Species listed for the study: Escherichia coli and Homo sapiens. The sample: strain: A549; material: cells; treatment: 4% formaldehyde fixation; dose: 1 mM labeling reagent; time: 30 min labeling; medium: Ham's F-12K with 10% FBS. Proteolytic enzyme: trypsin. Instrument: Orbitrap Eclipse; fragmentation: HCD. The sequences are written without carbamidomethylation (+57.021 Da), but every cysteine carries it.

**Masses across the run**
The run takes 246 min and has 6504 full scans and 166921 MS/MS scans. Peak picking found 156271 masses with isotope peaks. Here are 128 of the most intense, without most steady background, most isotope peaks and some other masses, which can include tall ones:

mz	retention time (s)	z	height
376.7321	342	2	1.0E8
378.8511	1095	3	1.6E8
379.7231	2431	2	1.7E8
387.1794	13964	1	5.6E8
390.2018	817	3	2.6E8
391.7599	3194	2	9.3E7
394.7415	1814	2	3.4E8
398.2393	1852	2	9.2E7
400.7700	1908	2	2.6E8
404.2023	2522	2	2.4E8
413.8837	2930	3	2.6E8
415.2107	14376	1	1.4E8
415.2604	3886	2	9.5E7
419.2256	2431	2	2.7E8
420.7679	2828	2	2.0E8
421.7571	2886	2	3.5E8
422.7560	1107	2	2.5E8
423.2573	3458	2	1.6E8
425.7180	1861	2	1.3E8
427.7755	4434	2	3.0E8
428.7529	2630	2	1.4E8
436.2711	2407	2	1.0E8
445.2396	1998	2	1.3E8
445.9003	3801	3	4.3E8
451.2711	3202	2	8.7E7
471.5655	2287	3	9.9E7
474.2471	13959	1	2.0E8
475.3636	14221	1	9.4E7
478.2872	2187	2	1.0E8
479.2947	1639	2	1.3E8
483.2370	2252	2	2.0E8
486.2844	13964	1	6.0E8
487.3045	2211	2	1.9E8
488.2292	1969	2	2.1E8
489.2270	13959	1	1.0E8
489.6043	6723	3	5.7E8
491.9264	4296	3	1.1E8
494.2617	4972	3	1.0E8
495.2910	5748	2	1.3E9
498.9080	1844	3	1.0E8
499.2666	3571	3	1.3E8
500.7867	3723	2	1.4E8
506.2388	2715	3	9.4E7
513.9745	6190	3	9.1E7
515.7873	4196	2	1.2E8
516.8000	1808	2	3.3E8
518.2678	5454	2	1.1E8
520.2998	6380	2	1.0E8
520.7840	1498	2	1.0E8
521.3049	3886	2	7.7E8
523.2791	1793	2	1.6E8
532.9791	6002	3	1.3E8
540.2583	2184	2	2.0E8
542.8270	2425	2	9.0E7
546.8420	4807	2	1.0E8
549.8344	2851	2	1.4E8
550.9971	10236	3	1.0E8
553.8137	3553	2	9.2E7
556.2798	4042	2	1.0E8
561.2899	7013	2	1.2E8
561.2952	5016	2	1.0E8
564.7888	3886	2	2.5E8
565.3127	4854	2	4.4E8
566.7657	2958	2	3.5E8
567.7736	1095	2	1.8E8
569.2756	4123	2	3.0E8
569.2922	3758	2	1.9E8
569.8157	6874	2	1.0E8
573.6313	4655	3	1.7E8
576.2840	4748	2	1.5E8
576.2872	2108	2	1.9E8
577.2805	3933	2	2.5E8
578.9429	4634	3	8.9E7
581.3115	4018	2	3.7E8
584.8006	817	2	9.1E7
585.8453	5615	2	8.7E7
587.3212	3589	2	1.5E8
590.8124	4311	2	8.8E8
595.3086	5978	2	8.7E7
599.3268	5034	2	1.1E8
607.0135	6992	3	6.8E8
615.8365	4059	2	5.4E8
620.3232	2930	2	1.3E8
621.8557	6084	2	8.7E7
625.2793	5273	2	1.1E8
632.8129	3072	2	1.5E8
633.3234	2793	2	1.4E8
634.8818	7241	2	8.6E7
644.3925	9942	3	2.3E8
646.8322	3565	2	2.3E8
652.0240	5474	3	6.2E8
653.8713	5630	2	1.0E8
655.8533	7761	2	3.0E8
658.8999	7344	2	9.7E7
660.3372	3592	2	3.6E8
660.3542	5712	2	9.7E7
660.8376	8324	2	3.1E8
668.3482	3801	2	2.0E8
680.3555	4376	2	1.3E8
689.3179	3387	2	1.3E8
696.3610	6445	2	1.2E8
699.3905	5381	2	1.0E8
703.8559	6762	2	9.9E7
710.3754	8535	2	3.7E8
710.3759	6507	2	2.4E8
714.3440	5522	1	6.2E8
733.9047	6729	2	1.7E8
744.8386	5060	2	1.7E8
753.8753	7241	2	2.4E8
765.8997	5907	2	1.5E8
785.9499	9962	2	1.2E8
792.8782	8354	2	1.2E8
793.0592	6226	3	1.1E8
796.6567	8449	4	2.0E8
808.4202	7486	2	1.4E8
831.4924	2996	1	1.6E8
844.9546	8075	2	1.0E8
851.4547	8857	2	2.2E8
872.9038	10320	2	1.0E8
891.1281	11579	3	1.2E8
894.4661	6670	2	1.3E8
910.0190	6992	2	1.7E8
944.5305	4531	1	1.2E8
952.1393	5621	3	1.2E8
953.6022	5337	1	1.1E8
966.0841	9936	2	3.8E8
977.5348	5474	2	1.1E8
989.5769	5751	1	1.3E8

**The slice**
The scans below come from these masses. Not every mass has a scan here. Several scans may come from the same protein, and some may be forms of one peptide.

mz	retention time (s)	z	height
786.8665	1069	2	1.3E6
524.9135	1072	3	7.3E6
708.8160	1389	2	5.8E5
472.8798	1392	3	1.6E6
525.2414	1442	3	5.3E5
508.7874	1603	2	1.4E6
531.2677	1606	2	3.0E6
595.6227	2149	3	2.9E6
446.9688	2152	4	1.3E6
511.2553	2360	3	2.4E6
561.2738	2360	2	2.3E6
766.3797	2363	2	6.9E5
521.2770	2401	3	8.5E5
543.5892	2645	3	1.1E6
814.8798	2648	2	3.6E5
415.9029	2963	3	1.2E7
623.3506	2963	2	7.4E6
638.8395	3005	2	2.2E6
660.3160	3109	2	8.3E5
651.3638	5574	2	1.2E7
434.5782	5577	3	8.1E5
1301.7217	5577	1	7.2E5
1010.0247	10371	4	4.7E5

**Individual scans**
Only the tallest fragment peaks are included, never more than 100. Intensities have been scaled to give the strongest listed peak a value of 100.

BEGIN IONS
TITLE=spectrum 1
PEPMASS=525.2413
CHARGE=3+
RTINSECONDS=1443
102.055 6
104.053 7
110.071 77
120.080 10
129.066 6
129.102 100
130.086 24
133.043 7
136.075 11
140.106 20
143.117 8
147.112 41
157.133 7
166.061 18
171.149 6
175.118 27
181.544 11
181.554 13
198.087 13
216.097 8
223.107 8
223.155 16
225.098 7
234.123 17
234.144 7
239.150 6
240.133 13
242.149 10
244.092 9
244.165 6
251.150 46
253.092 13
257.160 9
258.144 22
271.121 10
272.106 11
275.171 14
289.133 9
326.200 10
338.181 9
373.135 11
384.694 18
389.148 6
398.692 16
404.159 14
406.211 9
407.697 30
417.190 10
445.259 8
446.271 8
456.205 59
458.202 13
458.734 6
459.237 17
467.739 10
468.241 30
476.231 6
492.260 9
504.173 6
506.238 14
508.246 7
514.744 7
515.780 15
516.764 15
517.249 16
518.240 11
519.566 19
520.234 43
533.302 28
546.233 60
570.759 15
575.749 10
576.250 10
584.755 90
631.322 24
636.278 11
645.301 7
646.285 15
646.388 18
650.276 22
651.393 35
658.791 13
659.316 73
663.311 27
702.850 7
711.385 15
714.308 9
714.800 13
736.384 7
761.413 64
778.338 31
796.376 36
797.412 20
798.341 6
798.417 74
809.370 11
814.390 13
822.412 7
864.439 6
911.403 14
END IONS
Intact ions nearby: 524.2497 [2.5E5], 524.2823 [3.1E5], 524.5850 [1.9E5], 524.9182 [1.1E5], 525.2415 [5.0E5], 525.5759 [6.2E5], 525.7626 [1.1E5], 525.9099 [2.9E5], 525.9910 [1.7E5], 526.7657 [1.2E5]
ID: RMEELHN[+0.9840]QEMQK (confidence 99%)
Source protein: Splicing factor, proline- and glutamine-rich (SFPQ, P23246)
Fragment annotation:
147.112: y1+
275.171: y2+
406.211: y3+
663.311: y5+
778.338: y6+
458.202: y7++
514.744: y8++
417.190: b3+
546.233: b4+
659.316: b5+
796.376: b6+
398.692: b6++
911.403: b7+
456.205: b7++
520.234: b8++
584.755: b9++
650.276: b10++
714.308: b11++
129.102: y1-H2O+
130.086: y1-NH3+
257.160: y2-H2O+
258.144: y2-NH3+
645.301: y5-H2O+
646.285: y5-NH3+
271.121: b2-NH3+
575.749: b9-H2O++
518.240: a4+
631.322: a5+
519.566: p-NH3+++
216.097: int. N[+0.9840]Q-CO
223.155: int. LH-CO
225.098: int. HN[+0.9840]-CO
244.092: int. N[+0.9840]Q
251.150: int. LH
253.092: int. HN[+0.9840]
373.135: int. N[+0.9840]QE
389.148: int. QEM
504.173: int. N[+0.9840]QEM
102.055: imm. E
104.053: imm. M
110.071: imm. H
576.250: b9-H2O++ 13C

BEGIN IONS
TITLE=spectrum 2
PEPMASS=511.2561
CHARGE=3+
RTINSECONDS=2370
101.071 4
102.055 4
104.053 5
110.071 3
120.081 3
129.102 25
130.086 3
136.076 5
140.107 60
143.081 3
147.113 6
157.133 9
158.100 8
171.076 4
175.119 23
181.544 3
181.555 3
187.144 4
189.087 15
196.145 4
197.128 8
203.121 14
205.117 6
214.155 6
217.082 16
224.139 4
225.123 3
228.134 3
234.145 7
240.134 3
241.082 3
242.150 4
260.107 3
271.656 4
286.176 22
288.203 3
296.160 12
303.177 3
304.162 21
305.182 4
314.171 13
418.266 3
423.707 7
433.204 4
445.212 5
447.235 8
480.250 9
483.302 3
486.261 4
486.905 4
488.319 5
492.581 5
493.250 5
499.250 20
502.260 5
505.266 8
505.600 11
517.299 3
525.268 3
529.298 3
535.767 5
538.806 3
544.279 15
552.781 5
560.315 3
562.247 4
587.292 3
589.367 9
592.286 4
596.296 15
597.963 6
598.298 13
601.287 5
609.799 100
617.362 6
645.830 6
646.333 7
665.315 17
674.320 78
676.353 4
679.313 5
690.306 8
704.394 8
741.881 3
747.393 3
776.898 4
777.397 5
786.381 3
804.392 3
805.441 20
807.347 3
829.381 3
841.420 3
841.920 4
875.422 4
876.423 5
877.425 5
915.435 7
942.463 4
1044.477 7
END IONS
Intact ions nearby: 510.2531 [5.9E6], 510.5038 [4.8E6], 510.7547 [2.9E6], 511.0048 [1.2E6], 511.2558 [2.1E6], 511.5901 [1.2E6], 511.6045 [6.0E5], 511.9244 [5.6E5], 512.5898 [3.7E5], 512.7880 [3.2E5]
ID: K[+56.0262]EMQLRQEEER (confidence 85%)
Source protein: Splicing factor, proline- and glutamine-rich (SFPQ, P23246)
Fragment annotation:
175.119: y1+
304.162: y2+
433.204: y3+
562.247: y4+
690.306: y5+
423.707: y6++
480.250: y7++
544.279: y8++
609.799: y9++
674.320: y10++
314.171: b2+
445.212: b3+
829.381: y6-NH3+
942.463: y7-NH3+
535.767: y8-NH3++
601.287: y9-NH3++
665.315: y10-H2O++
296.160: b2-H2O+
157.133: a1+
286.176: a2+
214.155: int. QL-CO
242.150: int. QL
260.107: int. MQ
101.071: imm. Q
102.055: imm. E
104.053: imm. M

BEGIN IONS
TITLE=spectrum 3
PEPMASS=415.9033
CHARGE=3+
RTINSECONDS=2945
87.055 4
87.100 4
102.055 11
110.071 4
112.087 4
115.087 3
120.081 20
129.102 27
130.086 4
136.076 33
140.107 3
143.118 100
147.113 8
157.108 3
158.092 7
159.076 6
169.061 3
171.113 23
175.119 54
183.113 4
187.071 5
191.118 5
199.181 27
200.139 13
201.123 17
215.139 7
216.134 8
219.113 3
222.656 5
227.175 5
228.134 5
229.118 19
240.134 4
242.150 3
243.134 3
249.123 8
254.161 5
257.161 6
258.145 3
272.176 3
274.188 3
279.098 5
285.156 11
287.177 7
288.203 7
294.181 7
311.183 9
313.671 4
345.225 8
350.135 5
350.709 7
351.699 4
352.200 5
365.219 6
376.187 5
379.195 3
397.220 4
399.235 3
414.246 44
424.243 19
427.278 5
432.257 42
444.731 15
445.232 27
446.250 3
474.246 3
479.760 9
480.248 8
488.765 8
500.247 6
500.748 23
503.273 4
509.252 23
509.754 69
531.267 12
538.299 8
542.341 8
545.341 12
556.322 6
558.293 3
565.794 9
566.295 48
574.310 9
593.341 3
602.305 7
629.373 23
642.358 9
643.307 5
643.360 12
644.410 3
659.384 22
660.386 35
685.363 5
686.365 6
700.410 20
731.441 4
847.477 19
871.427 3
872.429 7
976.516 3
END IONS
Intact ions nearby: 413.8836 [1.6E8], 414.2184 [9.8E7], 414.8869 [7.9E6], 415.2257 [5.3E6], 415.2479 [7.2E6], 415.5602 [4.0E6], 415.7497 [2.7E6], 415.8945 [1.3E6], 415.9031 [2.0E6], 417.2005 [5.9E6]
ID: GIVEFASKPAAR (confidence 99%)
Source protein: Splicing factor, proline- and glutamine-rich (SFPQ, P23246)
Fragment annotation:
175.119: y1+
414.246: y4+
542.341: y5+
629.373: y6+
700.410: y7+
350.709: y7++
847.477: y8+
424.243: y8++
976.516: y9+
488.765: y9++
538.299: y10++
171.113: b2+
157.108: y1-H2O+
158.092: y1-NH3+
397.220: y4-NH3+
479.760: y9-H2O++
480.248: y9-NH3++
143.118: a2+
240.134: int. PAA
376.187: int. VEF
102.055: imm. E
112.087: imm. R-NH3
120.081: imm. F
Another precursor seems to contribute: RPGYGAYDAFK, charge 3, m/z 415.54; its peaks: y1+ 147.113, b2+ 254.161, y2+ 294.181, b3+ 311.183, y3+ 365.219, b4+ 474.246, b5+ 531.267, b6+ 602.305, y5+ 643.307

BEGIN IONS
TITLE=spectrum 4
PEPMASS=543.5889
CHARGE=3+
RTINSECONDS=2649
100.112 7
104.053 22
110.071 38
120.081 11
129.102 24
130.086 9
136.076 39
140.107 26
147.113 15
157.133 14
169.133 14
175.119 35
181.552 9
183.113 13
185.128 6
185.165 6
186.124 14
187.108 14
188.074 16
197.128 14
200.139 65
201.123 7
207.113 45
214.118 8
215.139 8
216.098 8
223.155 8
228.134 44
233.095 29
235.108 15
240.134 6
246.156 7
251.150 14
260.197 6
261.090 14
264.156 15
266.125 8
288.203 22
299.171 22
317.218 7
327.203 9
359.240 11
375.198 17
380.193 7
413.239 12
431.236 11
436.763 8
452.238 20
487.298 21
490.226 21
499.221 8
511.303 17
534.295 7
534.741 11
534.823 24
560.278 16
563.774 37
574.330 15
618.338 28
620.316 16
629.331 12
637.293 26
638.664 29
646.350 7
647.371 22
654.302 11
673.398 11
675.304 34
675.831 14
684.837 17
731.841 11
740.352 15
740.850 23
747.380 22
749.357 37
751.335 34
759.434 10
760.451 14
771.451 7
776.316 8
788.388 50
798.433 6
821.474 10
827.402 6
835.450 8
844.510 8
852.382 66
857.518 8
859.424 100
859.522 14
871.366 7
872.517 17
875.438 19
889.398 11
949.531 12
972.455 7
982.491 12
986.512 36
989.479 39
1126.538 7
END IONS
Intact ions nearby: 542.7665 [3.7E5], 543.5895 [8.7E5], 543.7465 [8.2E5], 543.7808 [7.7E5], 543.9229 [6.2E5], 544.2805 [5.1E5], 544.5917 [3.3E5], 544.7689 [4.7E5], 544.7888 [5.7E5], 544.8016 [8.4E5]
ID: MEELHNQEMQK[+56.0262]R (confidence 90%)
Source protein: Splicing factor, proline- and glutamine-rich (SFPQ, P23246)
Fragment annotation:
175.119: y1+
359.240: y2+
487.298: y3+
618.338: y4+
747.380: y5+
875.438: y6+
989.479: y7+
1126.538: y8+
563.774: y8++
620.316: y9++
684.837: y10++
749.357: y11++
261.090: b2+
972.455: y7-NH3+
675.831: y10-H2O++
740.352: y11-H2O++
740.850: y11-NH3++
233.095: a2+
380.193: int. ELH
104.053: imm. M
110.071: imm. H

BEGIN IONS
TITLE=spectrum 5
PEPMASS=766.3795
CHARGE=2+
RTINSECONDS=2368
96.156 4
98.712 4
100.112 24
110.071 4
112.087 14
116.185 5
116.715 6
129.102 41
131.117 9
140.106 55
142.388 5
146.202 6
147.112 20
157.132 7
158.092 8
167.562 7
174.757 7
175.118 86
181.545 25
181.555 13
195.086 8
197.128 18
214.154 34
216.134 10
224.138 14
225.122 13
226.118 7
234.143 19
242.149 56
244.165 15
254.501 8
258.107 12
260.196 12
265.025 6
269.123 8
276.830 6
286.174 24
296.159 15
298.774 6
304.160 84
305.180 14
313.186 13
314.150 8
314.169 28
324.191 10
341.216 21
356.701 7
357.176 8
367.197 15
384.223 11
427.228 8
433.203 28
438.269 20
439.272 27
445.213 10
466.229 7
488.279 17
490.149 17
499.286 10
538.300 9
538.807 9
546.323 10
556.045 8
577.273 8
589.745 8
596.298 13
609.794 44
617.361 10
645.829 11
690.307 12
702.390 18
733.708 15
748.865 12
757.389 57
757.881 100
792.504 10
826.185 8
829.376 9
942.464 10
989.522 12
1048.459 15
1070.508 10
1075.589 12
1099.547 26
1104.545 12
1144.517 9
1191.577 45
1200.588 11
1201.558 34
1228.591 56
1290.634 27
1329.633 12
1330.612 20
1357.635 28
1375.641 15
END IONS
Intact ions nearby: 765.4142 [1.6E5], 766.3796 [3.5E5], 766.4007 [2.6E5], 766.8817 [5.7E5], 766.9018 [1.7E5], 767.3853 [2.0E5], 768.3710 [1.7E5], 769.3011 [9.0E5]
Same neutral mass as scan 2, at another charge and at about the same time. Shared peaks include scan 2's b2+, b3+, y1+, y2+, y3+, y5+ and y9++.
ID: K[+56.0262]EMQLRQEEER (confidence 85%)
Source protein: Splicing factor, proline- and glutamine-rich (SFPQ, P23246)
Fragment annotation:
175.118: y1+
304.160: y2+
433.203: y3+
690.307: y5+
609.794: y9++
314.169: b2+
445.213: b3+
1099.547: b8+
1228.591: b9+
1357.635: b10+
158.092: y1-NH3+
829.376: y6-NH3+
942.464: y7-NH3+
1070.508: y8-NH3+
1201.558: y9-NH3+
1330.612: y10-NH3+
296.159: b2-H2O+
157.132: a1+
286.174: a2+
1329.633: a10+
214.154: int. QL-CO
242.149: int. QL
258.107: int. QE
112.087: imm. R-NH3

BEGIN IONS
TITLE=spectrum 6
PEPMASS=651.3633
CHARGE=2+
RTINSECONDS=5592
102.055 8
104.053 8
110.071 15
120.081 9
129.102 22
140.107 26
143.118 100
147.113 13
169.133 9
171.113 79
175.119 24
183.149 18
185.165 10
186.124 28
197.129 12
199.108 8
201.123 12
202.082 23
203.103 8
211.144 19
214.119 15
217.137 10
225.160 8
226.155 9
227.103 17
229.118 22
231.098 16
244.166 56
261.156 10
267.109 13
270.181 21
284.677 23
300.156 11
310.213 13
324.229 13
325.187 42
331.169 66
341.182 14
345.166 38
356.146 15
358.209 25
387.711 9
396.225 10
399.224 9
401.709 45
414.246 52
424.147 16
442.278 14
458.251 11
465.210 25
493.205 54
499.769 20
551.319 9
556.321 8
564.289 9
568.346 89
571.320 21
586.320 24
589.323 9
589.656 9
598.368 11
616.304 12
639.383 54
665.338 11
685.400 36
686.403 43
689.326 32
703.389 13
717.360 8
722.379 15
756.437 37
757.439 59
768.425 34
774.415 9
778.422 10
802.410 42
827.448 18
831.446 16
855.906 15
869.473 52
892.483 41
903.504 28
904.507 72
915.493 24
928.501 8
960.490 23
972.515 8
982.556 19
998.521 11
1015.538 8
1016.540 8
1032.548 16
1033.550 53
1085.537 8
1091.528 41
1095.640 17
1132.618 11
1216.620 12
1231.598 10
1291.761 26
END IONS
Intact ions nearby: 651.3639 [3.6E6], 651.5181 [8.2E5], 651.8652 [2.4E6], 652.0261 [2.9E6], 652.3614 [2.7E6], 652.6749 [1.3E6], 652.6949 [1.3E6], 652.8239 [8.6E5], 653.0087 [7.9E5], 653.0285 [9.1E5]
Relative to scan 3, the neutral mass is about 56.02 Da heavier. Recurring here: scan 3's b2+, y1+ and y4+. Shifted by that mass: that scan's y5+ to 598.368, y6+ to 685.400, y7+ to 756.437, y8+ to 903.504, y9+ to 1032.548.
ID: GIVEFASK[+56.0262]PAAR (confidence 90%)
Source protein: Splicing factor, proline- and glutamine-rich (SFPQ, P23246)
Fragment annotation:
175.119: y1+
414.246: y4+
598.368: y5+
685.400: y6+
756.437: y7+
903.504: y8+
1032.548: y9+
171.113: b2+
270.181: b3+
399.224: b4+
143.118: a2+
102.055: imm. E
120.081: imm. F

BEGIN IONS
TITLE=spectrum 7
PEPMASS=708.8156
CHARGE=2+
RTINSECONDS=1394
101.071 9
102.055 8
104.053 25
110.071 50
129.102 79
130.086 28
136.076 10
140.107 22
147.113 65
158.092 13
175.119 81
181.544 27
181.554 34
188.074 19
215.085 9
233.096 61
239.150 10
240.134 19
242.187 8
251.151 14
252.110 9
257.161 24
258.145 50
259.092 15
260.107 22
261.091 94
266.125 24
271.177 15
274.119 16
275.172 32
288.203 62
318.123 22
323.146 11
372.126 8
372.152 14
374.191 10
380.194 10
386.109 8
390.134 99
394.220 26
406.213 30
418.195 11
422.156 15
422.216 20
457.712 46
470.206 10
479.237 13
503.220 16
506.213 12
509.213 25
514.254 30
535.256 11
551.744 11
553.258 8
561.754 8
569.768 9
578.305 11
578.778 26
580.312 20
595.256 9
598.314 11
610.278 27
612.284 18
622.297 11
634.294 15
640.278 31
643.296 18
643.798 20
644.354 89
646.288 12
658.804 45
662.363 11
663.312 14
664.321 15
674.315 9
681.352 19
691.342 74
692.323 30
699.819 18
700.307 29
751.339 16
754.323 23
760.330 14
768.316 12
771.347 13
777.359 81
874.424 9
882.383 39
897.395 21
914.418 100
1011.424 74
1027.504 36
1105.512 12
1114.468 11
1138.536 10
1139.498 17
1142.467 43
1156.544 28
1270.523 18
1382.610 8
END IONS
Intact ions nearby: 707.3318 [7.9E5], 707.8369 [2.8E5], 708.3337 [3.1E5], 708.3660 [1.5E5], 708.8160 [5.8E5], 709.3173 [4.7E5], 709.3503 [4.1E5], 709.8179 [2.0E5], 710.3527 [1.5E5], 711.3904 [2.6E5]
Compared with scan 1, the neutral mass is about 157.09 Da lighter. The peaks in common include scan 1's y1+, y2+, y3+ and y5+. Moved by the same mass, divided by the ion's charge: scan 1's b7+ to 754.323 (b6+ here), b9++ to 506.213 (b8++ here).
ID: MEELHNQEMQK (confidence 99%)
Source protein: Splicing factor, proline- and glutamine-rich (SFPQ, P23246)
Fragment annotation:
147.113: y1+
275.172: y2+
406.213: y3+
535.256: y4+
663.312: y5+
777.359: y6+
914.418: y7+
457.712: y7++
1027.504: y8+
514.254: y8++
1156.544: y9+
578.778: y9++
643.296: y10++
261.091: b2+
390.134: b3+
503.220: b4+
640.278: b5+
754.323: b6+
882.383: b7+
1011.424: b8+
506.213: b8++
1142.467: b9+
1270.523: b10+
129.102: y1-H2O+
130.086: y1-NH3+
257.161: y2-H2O+
258.145: y2-NH3+
646.288: y5-NH3+
760.330: y6-NH3+
897.395: y7-NH3+
1138.536: y9-H2O+
569.768: y9-H2O++
634.294: y10-H2O++
372.126: b3-H2O+
233.096: a2+
612.284: a5+
1114.468: a9+
699.819: p-H2O++
700.307: p-NH3++
251.151: int. LH
252.110: int. HN
259.092: int. EE
260.107: int. MQ
372.152: int. NQE
380.194: int. ELH
509.213: int. HNQE
101.071: imm. Q
102.055: imm. E
104.053: imm. M
110.071: imm. H
643.798: y10++ 13C

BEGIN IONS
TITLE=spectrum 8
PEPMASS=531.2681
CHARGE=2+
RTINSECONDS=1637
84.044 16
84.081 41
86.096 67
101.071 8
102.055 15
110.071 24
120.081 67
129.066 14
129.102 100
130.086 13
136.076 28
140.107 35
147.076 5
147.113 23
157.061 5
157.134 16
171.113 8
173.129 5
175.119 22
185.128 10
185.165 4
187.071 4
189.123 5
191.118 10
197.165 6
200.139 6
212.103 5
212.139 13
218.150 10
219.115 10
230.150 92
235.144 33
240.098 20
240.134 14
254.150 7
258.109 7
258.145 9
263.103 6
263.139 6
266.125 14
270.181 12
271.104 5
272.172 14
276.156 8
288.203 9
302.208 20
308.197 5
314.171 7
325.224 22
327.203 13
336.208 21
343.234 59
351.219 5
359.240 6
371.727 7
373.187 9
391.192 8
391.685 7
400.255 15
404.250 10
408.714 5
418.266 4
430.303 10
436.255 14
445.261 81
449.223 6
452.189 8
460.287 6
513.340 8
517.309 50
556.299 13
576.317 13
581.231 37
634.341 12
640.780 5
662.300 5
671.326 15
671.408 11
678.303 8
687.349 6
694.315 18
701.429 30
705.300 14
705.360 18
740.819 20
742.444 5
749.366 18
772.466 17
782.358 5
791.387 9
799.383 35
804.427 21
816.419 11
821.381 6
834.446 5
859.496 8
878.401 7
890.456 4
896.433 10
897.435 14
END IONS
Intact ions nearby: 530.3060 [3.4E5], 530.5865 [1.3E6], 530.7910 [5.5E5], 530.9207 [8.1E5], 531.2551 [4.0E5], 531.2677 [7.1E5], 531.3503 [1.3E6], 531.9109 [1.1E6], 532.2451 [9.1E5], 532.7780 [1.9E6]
ID: EQVEK[+56.0262]NMK (confidence 40%)
Source protein: Splicing factor, proline- and glutamine-rich (SFPQ, P23246), if the peptide is right
Fragment annotation:
147.113: y1+
576.317: y4+
705.360: y5+
804.427: y6+
258.109: b2+
129.102: y1-H2O+
130.086: y1-NH3+
687.349: y5-H2O+
240.098: b2-H2O+
102.055: a1+
84.044: imm. E-H2O
84.081: imm. K-NH3
101.071: imm. Q

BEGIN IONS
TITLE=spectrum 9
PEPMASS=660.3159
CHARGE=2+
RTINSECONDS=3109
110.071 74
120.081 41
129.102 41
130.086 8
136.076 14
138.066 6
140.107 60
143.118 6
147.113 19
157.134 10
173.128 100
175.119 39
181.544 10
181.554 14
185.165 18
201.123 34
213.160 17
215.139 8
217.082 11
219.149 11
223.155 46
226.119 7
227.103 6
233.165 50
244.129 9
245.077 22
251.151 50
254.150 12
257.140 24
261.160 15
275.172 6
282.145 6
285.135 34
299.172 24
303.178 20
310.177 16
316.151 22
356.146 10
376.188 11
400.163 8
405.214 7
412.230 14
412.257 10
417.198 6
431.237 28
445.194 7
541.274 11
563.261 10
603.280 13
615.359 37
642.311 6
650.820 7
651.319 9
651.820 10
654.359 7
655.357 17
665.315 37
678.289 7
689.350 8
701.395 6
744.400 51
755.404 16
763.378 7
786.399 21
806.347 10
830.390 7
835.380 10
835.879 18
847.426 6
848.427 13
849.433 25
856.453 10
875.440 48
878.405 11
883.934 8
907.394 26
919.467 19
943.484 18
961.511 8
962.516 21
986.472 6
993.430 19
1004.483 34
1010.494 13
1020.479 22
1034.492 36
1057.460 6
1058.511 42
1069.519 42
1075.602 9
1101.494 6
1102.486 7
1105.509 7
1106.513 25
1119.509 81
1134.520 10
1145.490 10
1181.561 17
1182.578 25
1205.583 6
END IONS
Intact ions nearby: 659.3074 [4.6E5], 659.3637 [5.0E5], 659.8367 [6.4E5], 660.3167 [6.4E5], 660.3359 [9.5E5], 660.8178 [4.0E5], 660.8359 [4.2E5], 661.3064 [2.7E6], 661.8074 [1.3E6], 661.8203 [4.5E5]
ID: SLDEMEK[+56.0262]QQR (confidence 90%)
Source protein: Splicing factor, proline- and glutamine-rich (SFPQ, P23246)
Fragment annotation:
175.119: y1+
303.178: y2+
431.237: y3+
615.359: y4+
744.400: y5+
875.440: y6+
1004.483: y7+
1119.509: y8+
201.123: b2+
316.151: b3+
445.194: b4+
986.472: y7-H2O+
1101.494: y8-H2O+
1102.486: y8-NH3+
173.128: a2+
417.198: a4+

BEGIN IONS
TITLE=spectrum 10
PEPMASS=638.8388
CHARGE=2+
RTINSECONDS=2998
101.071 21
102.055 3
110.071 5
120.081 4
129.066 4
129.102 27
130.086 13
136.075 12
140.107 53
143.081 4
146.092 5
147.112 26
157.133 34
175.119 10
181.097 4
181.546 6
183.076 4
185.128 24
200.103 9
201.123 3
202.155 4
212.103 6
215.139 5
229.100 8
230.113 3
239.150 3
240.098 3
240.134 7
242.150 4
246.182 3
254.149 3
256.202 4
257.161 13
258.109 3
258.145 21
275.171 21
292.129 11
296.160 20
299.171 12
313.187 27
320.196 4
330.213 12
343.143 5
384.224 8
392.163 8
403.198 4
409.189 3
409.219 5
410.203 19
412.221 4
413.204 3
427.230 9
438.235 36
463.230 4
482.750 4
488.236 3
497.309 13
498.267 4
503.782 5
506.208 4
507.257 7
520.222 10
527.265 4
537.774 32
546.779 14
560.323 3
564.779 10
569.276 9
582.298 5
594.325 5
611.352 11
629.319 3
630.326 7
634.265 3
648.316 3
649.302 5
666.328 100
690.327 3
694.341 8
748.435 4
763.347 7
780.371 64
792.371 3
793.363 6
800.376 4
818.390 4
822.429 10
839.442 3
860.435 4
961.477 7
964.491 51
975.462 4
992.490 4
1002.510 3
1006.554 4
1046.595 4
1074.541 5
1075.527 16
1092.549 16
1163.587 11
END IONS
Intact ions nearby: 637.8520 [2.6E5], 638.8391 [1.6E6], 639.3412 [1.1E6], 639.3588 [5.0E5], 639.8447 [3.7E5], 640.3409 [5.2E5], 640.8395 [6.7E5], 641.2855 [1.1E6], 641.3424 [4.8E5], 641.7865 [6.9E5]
ID: LAQK[+56.0262]NPMYQK (confidence 90%)
Source protein: Splicing factor, proline- and glutamine-rich (SFPQ, P23246)
Fragment annotation:
147.112: y1+
275.171: y2+
438.235: y3+
569.276: y4+
666.328: y5+
780.371: y6+
964.491: y7+
482.750: y7++
1092.549: y8+
546.779: y8++
1163.587: y9+
582.298: y9++
185.128: b2+
313.187: b3+
497.309: b4+
611.352: b5+
839.442: b7+
1002.510: b8+
129.102: y1-H2O+
130.086: y1-NH3+
257.161: y2-H2O+
258.145: y2-NH3+
649.302: y5-NH3+
763.347: y6-NH3+
1075.527: y8-NH3+
296.160: b3-NH3+
594.325: b5-NH3+
157.133: a2+
630.326: p-NH3++
200.103: int. AQ
212.103: int. NP
229.100: int. PM
292.129: int. YQ
299.171: int. K[+56.0262]N
343.143: int. NPM
384.224: int. AQK[+56.0262]
392.163: int. PMY
427.230: int. QK[+56.0262]N
498.267: int. AQK[+56.0262]N
506.208: int. NPMY
520.222: int. PMYQ
527.265: int. K[+56.0262]NPM
101.071: imm. Q
136.075: imm. Y

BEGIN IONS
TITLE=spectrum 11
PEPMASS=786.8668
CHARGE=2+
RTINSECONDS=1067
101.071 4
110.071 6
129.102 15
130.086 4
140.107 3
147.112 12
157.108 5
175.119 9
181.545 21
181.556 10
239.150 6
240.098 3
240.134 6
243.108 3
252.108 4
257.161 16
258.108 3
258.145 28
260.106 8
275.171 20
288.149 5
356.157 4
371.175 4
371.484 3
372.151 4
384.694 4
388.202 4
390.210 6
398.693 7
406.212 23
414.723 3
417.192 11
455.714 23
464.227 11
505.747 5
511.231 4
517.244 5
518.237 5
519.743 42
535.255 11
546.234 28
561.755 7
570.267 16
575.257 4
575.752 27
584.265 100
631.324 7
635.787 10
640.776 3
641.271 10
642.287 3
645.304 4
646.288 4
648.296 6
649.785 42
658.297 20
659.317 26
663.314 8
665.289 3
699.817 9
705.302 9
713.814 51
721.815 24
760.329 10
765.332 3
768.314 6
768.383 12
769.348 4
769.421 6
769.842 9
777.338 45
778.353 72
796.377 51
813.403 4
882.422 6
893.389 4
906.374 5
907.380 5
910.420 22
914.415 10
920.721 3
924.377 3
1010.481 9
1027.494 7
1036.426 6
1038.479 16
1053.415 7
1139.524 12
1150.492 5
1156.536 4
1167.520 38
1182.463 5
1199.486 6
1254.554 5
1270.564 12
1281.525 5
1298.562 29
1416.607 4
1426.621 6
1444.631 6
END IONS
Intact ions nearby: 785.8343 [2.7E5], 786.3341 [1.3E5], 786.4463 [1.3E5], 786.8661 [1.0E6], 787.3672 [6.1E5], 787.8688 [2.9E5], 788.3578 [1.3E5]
Relative to scan 1, the neutral mass is about 0.98 Da lighter. The peaks in common include that scan's b4+, b5+, b6+, b6++, y1+, y2+, y3+ and y5+. Moved by the same mass, divided by the ion's charge: that scan's b7+ to 910.420, b7++ to 455.714, b8++ to 519.743, b9++ to 584.265, b10++ to 649.785.
ID: RMEELHNQEMQK (confidence 99%)
Source protein: Splicing factor, proline- and glutamine-rich (SFPQ, P23246)
Fragment annotation:
147.112: y1+
275.171: y2+
406.212: y3+
535.255: y4+
663.314: y5+
914.415: y7+
1027.494: y8+
1156.536: y9+
288.149: b2+
417.192: b3+
546.234: b4+
659.317: b5+
796.377: b6+
398.693: b6++
910.420: b7+
455.714: b7++
1038.479: b8+
519.743: b8++
1167.520: b9+
584.265: b9++
1298.562: b10+
649.785: b10++
1426.621: b11+
713.814: b11++
129.102: y1-H2O+
130.086: y1-NH3+
257.161: y2-H2O+
258.145: y2-NH3+
388.202: y3-H2O+
517.244: y4-H2O+
645.304: y5-H2O+
646.288: y5-NH3+
760.329: y6-NH3+
1010.481: y8-NH3+
1139.524: y9-NH3+
699.817: y11-H2O++
642.287: b5-NH3+
893.389: b7-NH3+
511.231: b8-NH3++
1150.492: b9-NH3+
575.257: b9-H2O++
575.752: b9-NH3++
1281.525: b10-NH3+
640.776: b10-H2O++
641.271: b10-NH3++
705.302: b11-NH3++
518.237: a4+
631.324: a5+
768.383: a6+
882.422: a7+
1270.564: a10+
778.353: p-NH3++
240.098: int. QE-H2O
243.108: int. NQ
252.108: int. HN
258.108: int. QE
260.106: int. MQ
372.151: int. NQE
101.071: imm. Q
110.071: imm. H
Another precursor seems to contribute: ESRYEEEEEQSR, charge 2, m/z 785.83; its peaks: y1+ 175.119, y3+ 390.210, y5+ 648.296, b5+ 665.289, y6+ 777.338, y7+ 906.374

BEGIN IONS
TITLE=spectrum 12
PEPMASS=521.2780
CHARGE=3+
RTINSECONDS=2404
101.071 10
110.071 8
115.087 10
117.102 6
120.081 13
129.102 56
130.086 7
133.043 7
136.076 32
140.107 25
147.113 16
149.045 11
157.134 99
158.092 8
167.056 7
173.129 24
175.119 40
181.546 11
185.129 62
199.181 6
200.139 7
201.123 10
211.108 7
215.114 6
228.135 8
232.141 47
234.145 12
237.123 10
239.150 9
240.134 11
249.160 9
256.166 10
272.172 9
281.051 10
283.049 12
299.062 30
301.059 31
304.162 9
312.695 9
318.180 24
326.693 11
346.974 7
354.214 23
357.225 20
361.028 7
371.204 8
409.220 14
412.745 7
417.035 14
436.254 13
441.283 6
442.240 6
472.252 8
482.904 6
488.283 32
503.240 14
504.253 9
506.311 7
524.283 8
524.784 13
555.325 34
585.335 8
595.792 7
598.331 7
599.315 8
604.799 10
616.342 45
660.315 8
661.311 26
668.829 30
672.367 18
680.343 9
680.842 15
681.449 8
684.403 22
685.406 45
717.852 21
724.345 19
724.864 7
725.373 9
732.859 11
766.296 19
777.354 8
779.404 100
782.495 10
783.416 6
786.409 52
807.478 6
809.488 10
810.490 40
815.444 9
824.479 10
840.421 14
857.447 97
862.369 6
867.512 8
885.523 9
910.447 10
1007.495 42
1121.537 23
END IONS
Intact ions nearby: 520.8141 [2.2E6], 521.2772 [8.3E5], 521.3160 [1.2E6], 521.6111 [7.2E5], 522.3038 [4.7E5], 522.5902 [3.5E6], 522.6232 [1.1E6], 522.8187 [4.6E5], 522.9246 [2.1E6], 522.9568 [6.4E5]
ID: LAQKNPMYQK[+56.0262]ER (confidence 90%)
Source protein: Splicing factor, proline- and glutamine-rich (SFPQ, P23246)
Fragment annotation:
175.119: y1+
304.162: y2+
488.283: y3+
616.342: y4+
779.404: y5+
910.447: y6+
1007.495: y7+
504.253: y7++
1121.537: y8+
724.864: y11++
185.129: b2+
441.283: b4+
555.325: b5+
326.693: b6++
783.416: b7+
158.092: y1-NH3+
598.331: y4-H2O+
599.315: y4-NH3+
680.343: y10-H2O++
680.842: y10-NH3++
318.180: b6-NH3++
157.134: a2+
371.204: int. QKN
442.240: int. AQKN
101.071: imm. Q
136.076: imm. Y

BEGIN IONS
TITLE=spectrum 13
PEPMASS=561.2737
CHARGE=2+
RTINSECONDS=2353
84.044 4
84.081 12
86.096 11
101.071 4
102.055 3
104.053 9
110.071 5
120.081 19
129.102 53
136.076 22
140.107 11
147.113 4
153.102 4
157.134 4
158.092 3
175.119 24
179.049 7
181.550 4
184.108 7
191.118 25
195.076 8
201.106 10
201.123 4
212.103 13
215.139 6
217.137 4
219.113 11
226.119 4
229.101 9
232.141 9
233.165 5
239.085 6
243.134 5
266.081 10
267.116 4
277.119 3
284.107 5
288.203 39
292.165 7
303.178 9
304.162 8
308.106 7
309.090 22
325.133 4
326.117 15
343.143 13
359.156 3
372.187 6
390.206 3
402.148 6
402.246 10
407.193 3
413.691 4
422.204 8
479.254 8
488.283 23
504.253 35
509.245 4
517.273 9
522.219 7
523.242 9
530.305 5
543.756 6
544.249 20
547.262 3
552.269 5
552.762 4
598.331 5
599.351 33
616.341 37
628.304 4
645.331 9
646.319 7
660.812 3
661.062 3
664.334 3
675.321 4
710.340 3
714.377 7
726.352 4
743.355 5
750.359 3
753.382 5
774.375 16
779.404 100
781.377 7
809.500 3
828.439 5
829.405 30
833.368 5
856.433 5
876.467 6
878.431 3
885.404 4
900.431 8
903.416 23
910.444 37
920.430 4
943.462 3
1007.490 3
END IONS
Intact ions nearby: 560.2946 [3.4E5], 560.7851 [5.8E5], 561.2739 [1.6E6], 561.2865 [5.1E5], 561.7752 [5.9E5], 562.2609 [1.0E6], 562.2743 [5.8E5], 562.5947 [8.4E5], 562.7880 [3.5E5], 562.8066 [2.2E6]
Against scan 12, the neutral mass is about 440.28 Da lighter. The peaks in common include that scan's y1+, y2+, y3+, y4+, y5+, y6+, y7+ and y7++. Shifted by that mass: scan 12's b7+ to 343.143 (b3+ here).
ID: NPMYQK[+56.0262]ER (confidence 90%)
Source protein: Splicing factor, proline- and glutamine-rich (SFPQ, P23246)
Fragment annotation:
175.119: y1+
304.162: y2+
488.283: y3+
616.341: y4+
779.404: y5+
390.206: y5++
910.444: y6+
1007.490: y7+
504.253: y7++
212.103: b2+
343.143: b3+
158.092: y1-NH3+
598.331: y4-H2O+
195.076: b2-NH3+
325.133: b3-H2O+
326.117: b3-NH3+
184.108: a2+
552.269: p-H2O++
552.762: p-NH3++
84.044: imm. E-H2O
101.071: imm. Q
102.055: imm. E
104.053: imm. M
136.076: imm. Y

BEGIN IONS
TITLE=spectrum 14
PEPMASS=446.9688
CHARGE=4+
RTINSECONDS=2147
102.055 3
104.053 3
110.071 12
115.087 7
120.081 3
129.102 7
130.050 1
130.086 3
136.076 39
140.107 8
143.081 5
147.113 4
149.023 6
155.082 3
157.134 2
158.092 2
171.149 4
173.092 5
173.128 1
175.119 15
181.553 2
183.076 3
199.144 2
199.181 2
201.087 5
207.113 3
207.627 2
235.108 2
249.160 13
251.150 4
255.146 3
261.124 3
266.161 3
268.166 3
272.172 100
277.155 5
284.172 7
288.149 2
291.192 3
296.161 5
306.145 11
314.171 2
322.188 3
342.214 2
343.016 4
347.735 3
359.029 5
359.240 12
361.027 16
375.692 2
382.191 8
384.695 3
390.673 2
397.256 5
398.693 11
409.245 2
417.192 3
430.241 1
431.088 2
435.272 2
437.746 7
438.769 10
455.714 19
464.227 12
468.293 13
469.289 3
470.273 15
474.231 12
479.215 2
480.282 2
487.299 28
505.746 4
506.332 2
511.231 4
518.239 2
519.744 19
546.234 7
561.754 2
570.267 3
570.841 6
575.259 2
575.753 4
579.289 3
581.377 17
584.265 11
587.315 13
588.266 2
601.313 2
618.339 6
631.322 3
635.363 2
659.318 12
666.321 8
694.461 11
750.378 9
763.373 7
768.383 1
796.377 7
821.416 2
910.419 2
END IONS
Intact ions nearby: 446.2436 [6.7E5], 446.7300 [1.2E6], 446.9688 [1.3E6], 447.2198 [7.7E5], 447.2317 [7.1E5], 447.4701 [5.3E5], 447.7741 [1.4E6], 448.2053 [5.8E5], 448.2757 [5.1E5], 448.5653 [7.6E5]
Compared with scan 4, this peptide measures about 156.10 Da heavier. Recurring here: scan 4's y1+, y2+, y3+ and y4+. Shifted by that mass: scan 4's b2+ to 417.192 (b3+ here).
ID: RMEELHNQEMQK[+56.0262]R (confidence 90%)
Source protein: Splicing factor, proline- and glutamine-rich (SFPQ, P23246)
Fragment annotation:
175.119: y1+
359.240: y2+
487.299: y3+
618.339: y4+
288.149: b2+
417.192: b3+
546.234: b4+
659.318: b5+
796.377: b6+
398.693: b6++
910.419: b7+
455.714: b7++
519.744: b8++
584.265: b9++
158.092: y1-NH3+
342.214: y2-NH3+
469.289: y3-H2O+
470.273: y3-NH3+
601.313: y4-NH3+
511.231: b8-NH3++
575.259: b9-H2O++
575.753: b9-NH3++
518.239: a4+
631.322: a5+
768.383: a6+
102.055: imm. E
104.053: imm. M
110.071: imm. H

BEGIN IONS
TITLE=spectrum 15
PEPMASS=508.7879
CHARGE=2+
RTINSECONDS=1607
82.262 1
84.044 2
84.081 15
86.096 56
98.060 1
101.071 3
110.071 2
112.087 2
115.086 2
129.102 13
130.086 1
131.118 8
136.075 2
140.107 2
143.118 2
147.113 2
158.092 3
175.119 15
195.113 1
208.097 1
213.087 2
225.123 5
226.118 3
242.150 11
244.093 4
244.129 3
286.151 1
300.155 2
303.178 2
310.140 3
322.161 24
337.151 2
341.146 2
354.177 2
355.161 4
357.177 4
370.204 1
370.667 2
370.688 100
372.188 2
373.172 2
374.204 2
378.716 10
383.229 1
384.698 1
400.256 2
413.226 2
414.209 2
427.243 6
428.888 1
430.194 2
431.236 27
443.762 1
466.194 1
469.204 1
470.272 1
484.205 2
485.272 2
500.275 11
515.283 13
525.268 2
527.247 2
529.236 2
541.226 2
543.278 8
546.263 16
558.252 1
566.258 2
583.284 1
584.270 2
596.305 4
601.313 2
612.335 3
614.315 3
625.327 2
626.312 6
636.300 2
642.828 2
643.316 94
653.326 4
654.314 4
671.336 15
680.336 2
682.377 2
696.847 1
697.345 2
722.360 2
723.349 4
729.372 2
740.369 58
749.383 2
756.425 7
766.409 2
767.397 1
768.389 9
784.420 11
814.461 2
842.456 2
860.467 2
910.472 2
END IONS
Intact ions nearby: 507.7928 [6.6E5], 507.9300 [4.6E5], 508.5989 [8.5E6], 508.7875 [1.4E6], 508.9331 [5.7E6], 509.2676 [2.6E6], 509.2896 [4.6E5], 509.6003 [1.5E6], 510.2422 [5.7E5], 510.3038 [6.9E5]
ID: RK[+56.0262]EMQLR (confidence 40%)
Source protein: Splicing factor, proline- and glutamine-rich (SFPQ, P23246), if the peptide is right
Fragment annotation:
175.119: y1+
860.467: y6+
470.272: b3+
601.313: b4+
729.372: b5+
842.456: b6+
158.092: y1-NH3+
814.461: a6+
500.275: p-NH3++
84.044: imm. E-H2O
86.096: imm. L/I
101.071: imm. Q
112.087: imm. R-NH3

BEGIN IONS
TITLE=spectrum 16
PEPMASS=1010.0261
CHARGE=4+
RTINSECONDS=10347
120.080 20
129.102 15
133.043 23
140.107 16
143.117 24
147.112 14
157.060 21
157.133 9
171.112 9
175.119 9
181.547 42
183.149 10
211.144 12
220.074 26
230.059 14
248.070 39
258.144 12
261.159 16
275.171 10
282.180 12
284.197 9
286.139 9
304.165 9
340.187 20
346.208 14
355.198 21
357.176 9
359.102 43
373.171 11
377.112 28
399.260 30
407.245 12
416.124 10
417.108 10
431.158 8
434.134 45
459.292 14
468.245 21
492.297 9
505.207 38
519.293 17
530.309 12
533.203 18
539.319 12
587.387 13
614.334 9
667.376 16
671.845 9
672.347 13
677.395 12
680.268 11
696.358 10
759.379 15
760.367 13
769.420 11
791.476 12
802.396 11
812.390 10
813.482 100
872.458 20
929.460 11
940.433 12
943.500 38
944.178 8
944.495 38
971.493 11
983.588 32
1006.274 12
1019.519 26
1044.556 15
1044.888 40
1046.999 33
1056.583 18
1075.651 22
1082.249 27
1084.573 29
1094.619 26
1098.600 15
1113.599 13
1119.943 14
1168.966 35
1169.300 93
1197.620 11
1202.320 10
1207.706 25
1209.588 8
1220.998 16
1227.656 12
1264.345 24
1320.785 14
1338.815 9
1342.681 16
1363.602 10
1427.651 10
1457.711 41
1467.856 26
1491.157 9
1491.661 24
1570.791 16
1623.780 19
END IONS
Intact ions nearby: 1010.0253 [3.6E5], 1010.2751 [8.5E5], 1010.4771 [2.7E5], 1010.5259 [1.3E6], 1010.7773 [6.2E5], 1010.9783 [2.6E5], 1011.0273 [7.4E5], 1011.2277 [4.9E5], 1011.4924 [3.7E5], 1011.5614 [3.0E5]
ID: CSEGVFLLTTTPRPVIVEPLEQLDDEDGLPEKLAQK (confidence 99%)
Source protein: Splicing factor, proline- and glutamine-rich (SFPQ, P23246)
Fragment annotation:
147.112: y1+
275.171: y2+
346.208: y3+
459.292: y4+
587.387: y5+
813.482: y7+
407.245: y7++
983.588: y9+
492.297: y9++
1227.656: y11+
614.334: y11++
1342.681: y12+
671.845: y12++
1457.711: y13+
1570.791: y14+
1019.519: y18++
943.500: y25+++
1044.556: y28+++
1082.249: y29+++
1119.943: y30+++
1168.966: y31+++
1220.998: y33+++
248.070: b2+
377.112: b3+
434.134: b4+
533.203: b5+
680.268: b6+
1209.588: b11+
129.102: y1-H2O+
258.144: y2-NH3+
230.059: b2-H2O+
359.102: b3-H2O+
416.124: b4-H2O+
133.043: a1+
220.074: a2+
505.207: a5+
143.117: int. GL-CO
171.112: int. GL
183.149: int. PL-CO
211.144: int. PL
261.159: int. FL
286.139: int. EGV
304.165: int. GVF
340.187: int. EPL
355.198: int. PEK
357.176: int. QLD
373.171: int. SEGV
468.245: int. PLEQ
539.319: int. PEKLA
667.376: int. PEKLAQ
696.358: int. PLEQLD
120.080: imm. F
672.347: y12++ 13C
1044.888: y28+++ 13C
1169.300: y31+++ 13C

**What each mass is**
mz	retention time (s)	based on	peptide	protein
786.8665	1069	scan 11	RMEELHNQEMQK	SFPQ
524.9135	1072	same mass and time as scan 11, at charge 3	RMEELHNQEMQK	SFPQ
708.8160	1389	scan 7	MEELHNQEMQK	SFPQ
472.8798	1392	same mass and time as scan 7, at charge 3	MEELHNQEMQK	SFPQ
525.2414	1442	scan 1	RMEELHN[+0.9840]QEMQK	SFPQ
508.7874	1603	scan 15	RK[+56.0262]EMQLR (only a guess)	SFPQ, if the peptide is right
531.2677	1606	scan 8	EQVEK[+56.0262]NMK (only a guess)	SFPQ, if the peptide is right
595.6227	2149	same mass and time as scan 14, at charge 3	RMEELHNQEMQK[+56.0262]R	SFPQ
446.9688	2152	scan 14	RMEELHNQEMQK[+56.0262]R	SFPQ
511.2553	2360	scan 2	K[+56.0262]EMQLRQEEER	SFPQ
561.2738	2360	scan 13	NPMYQK[+56.0262]ER	SFPQ
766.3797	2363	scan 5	K[+56.0262]EMQLRQEEER	SFPQ
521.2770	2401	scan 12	LAQKNPMYQK[+56.0262]ER	SFPQ
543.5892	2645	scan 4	MEELHNQEMQK[+56.0262]R	SFPQ
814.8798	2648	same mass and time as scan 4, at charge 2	MEELHNQEMQK[+56.0262]R	SFPQ
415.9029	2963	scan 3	GIVEFASKPAAR	SFPQ
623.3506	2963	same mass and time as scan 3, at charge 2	GIVEFASKPAAR	SFPQ
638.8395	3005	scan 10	LAQK[+56.0262]NPMYQK	SFPQ
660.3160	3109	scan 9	SLDEMEK[+56.0262]QQR	SFPQ
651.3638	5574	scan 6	GIVEFASK[+56.0262]PAAR	SFPQ
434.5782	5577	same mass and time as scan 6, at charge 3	GIVEFASK[+56.0262]PAAR	SFPQ
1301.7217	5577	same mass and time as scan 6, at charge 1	GIVEFASK[+56.0262]PAAR	SFPQ
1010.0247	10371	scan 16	CSEGVFLLTTTPRPVIVEPLEQLDDEDGLPEKLAQK	SFPQ

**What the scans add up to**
- Scans 1, 2, 3, 4, 5, 6, 7, 9, 10, 11, 12, 13, 14 and 16: 11 peptides of Splicing factor, proline- and glutamine-rich (SFPQ, P23246). These scans cover residues 414-425, 431-474, 496-505 and 548-571 of its 707 residues. Scans 8 and 15 may belong here too.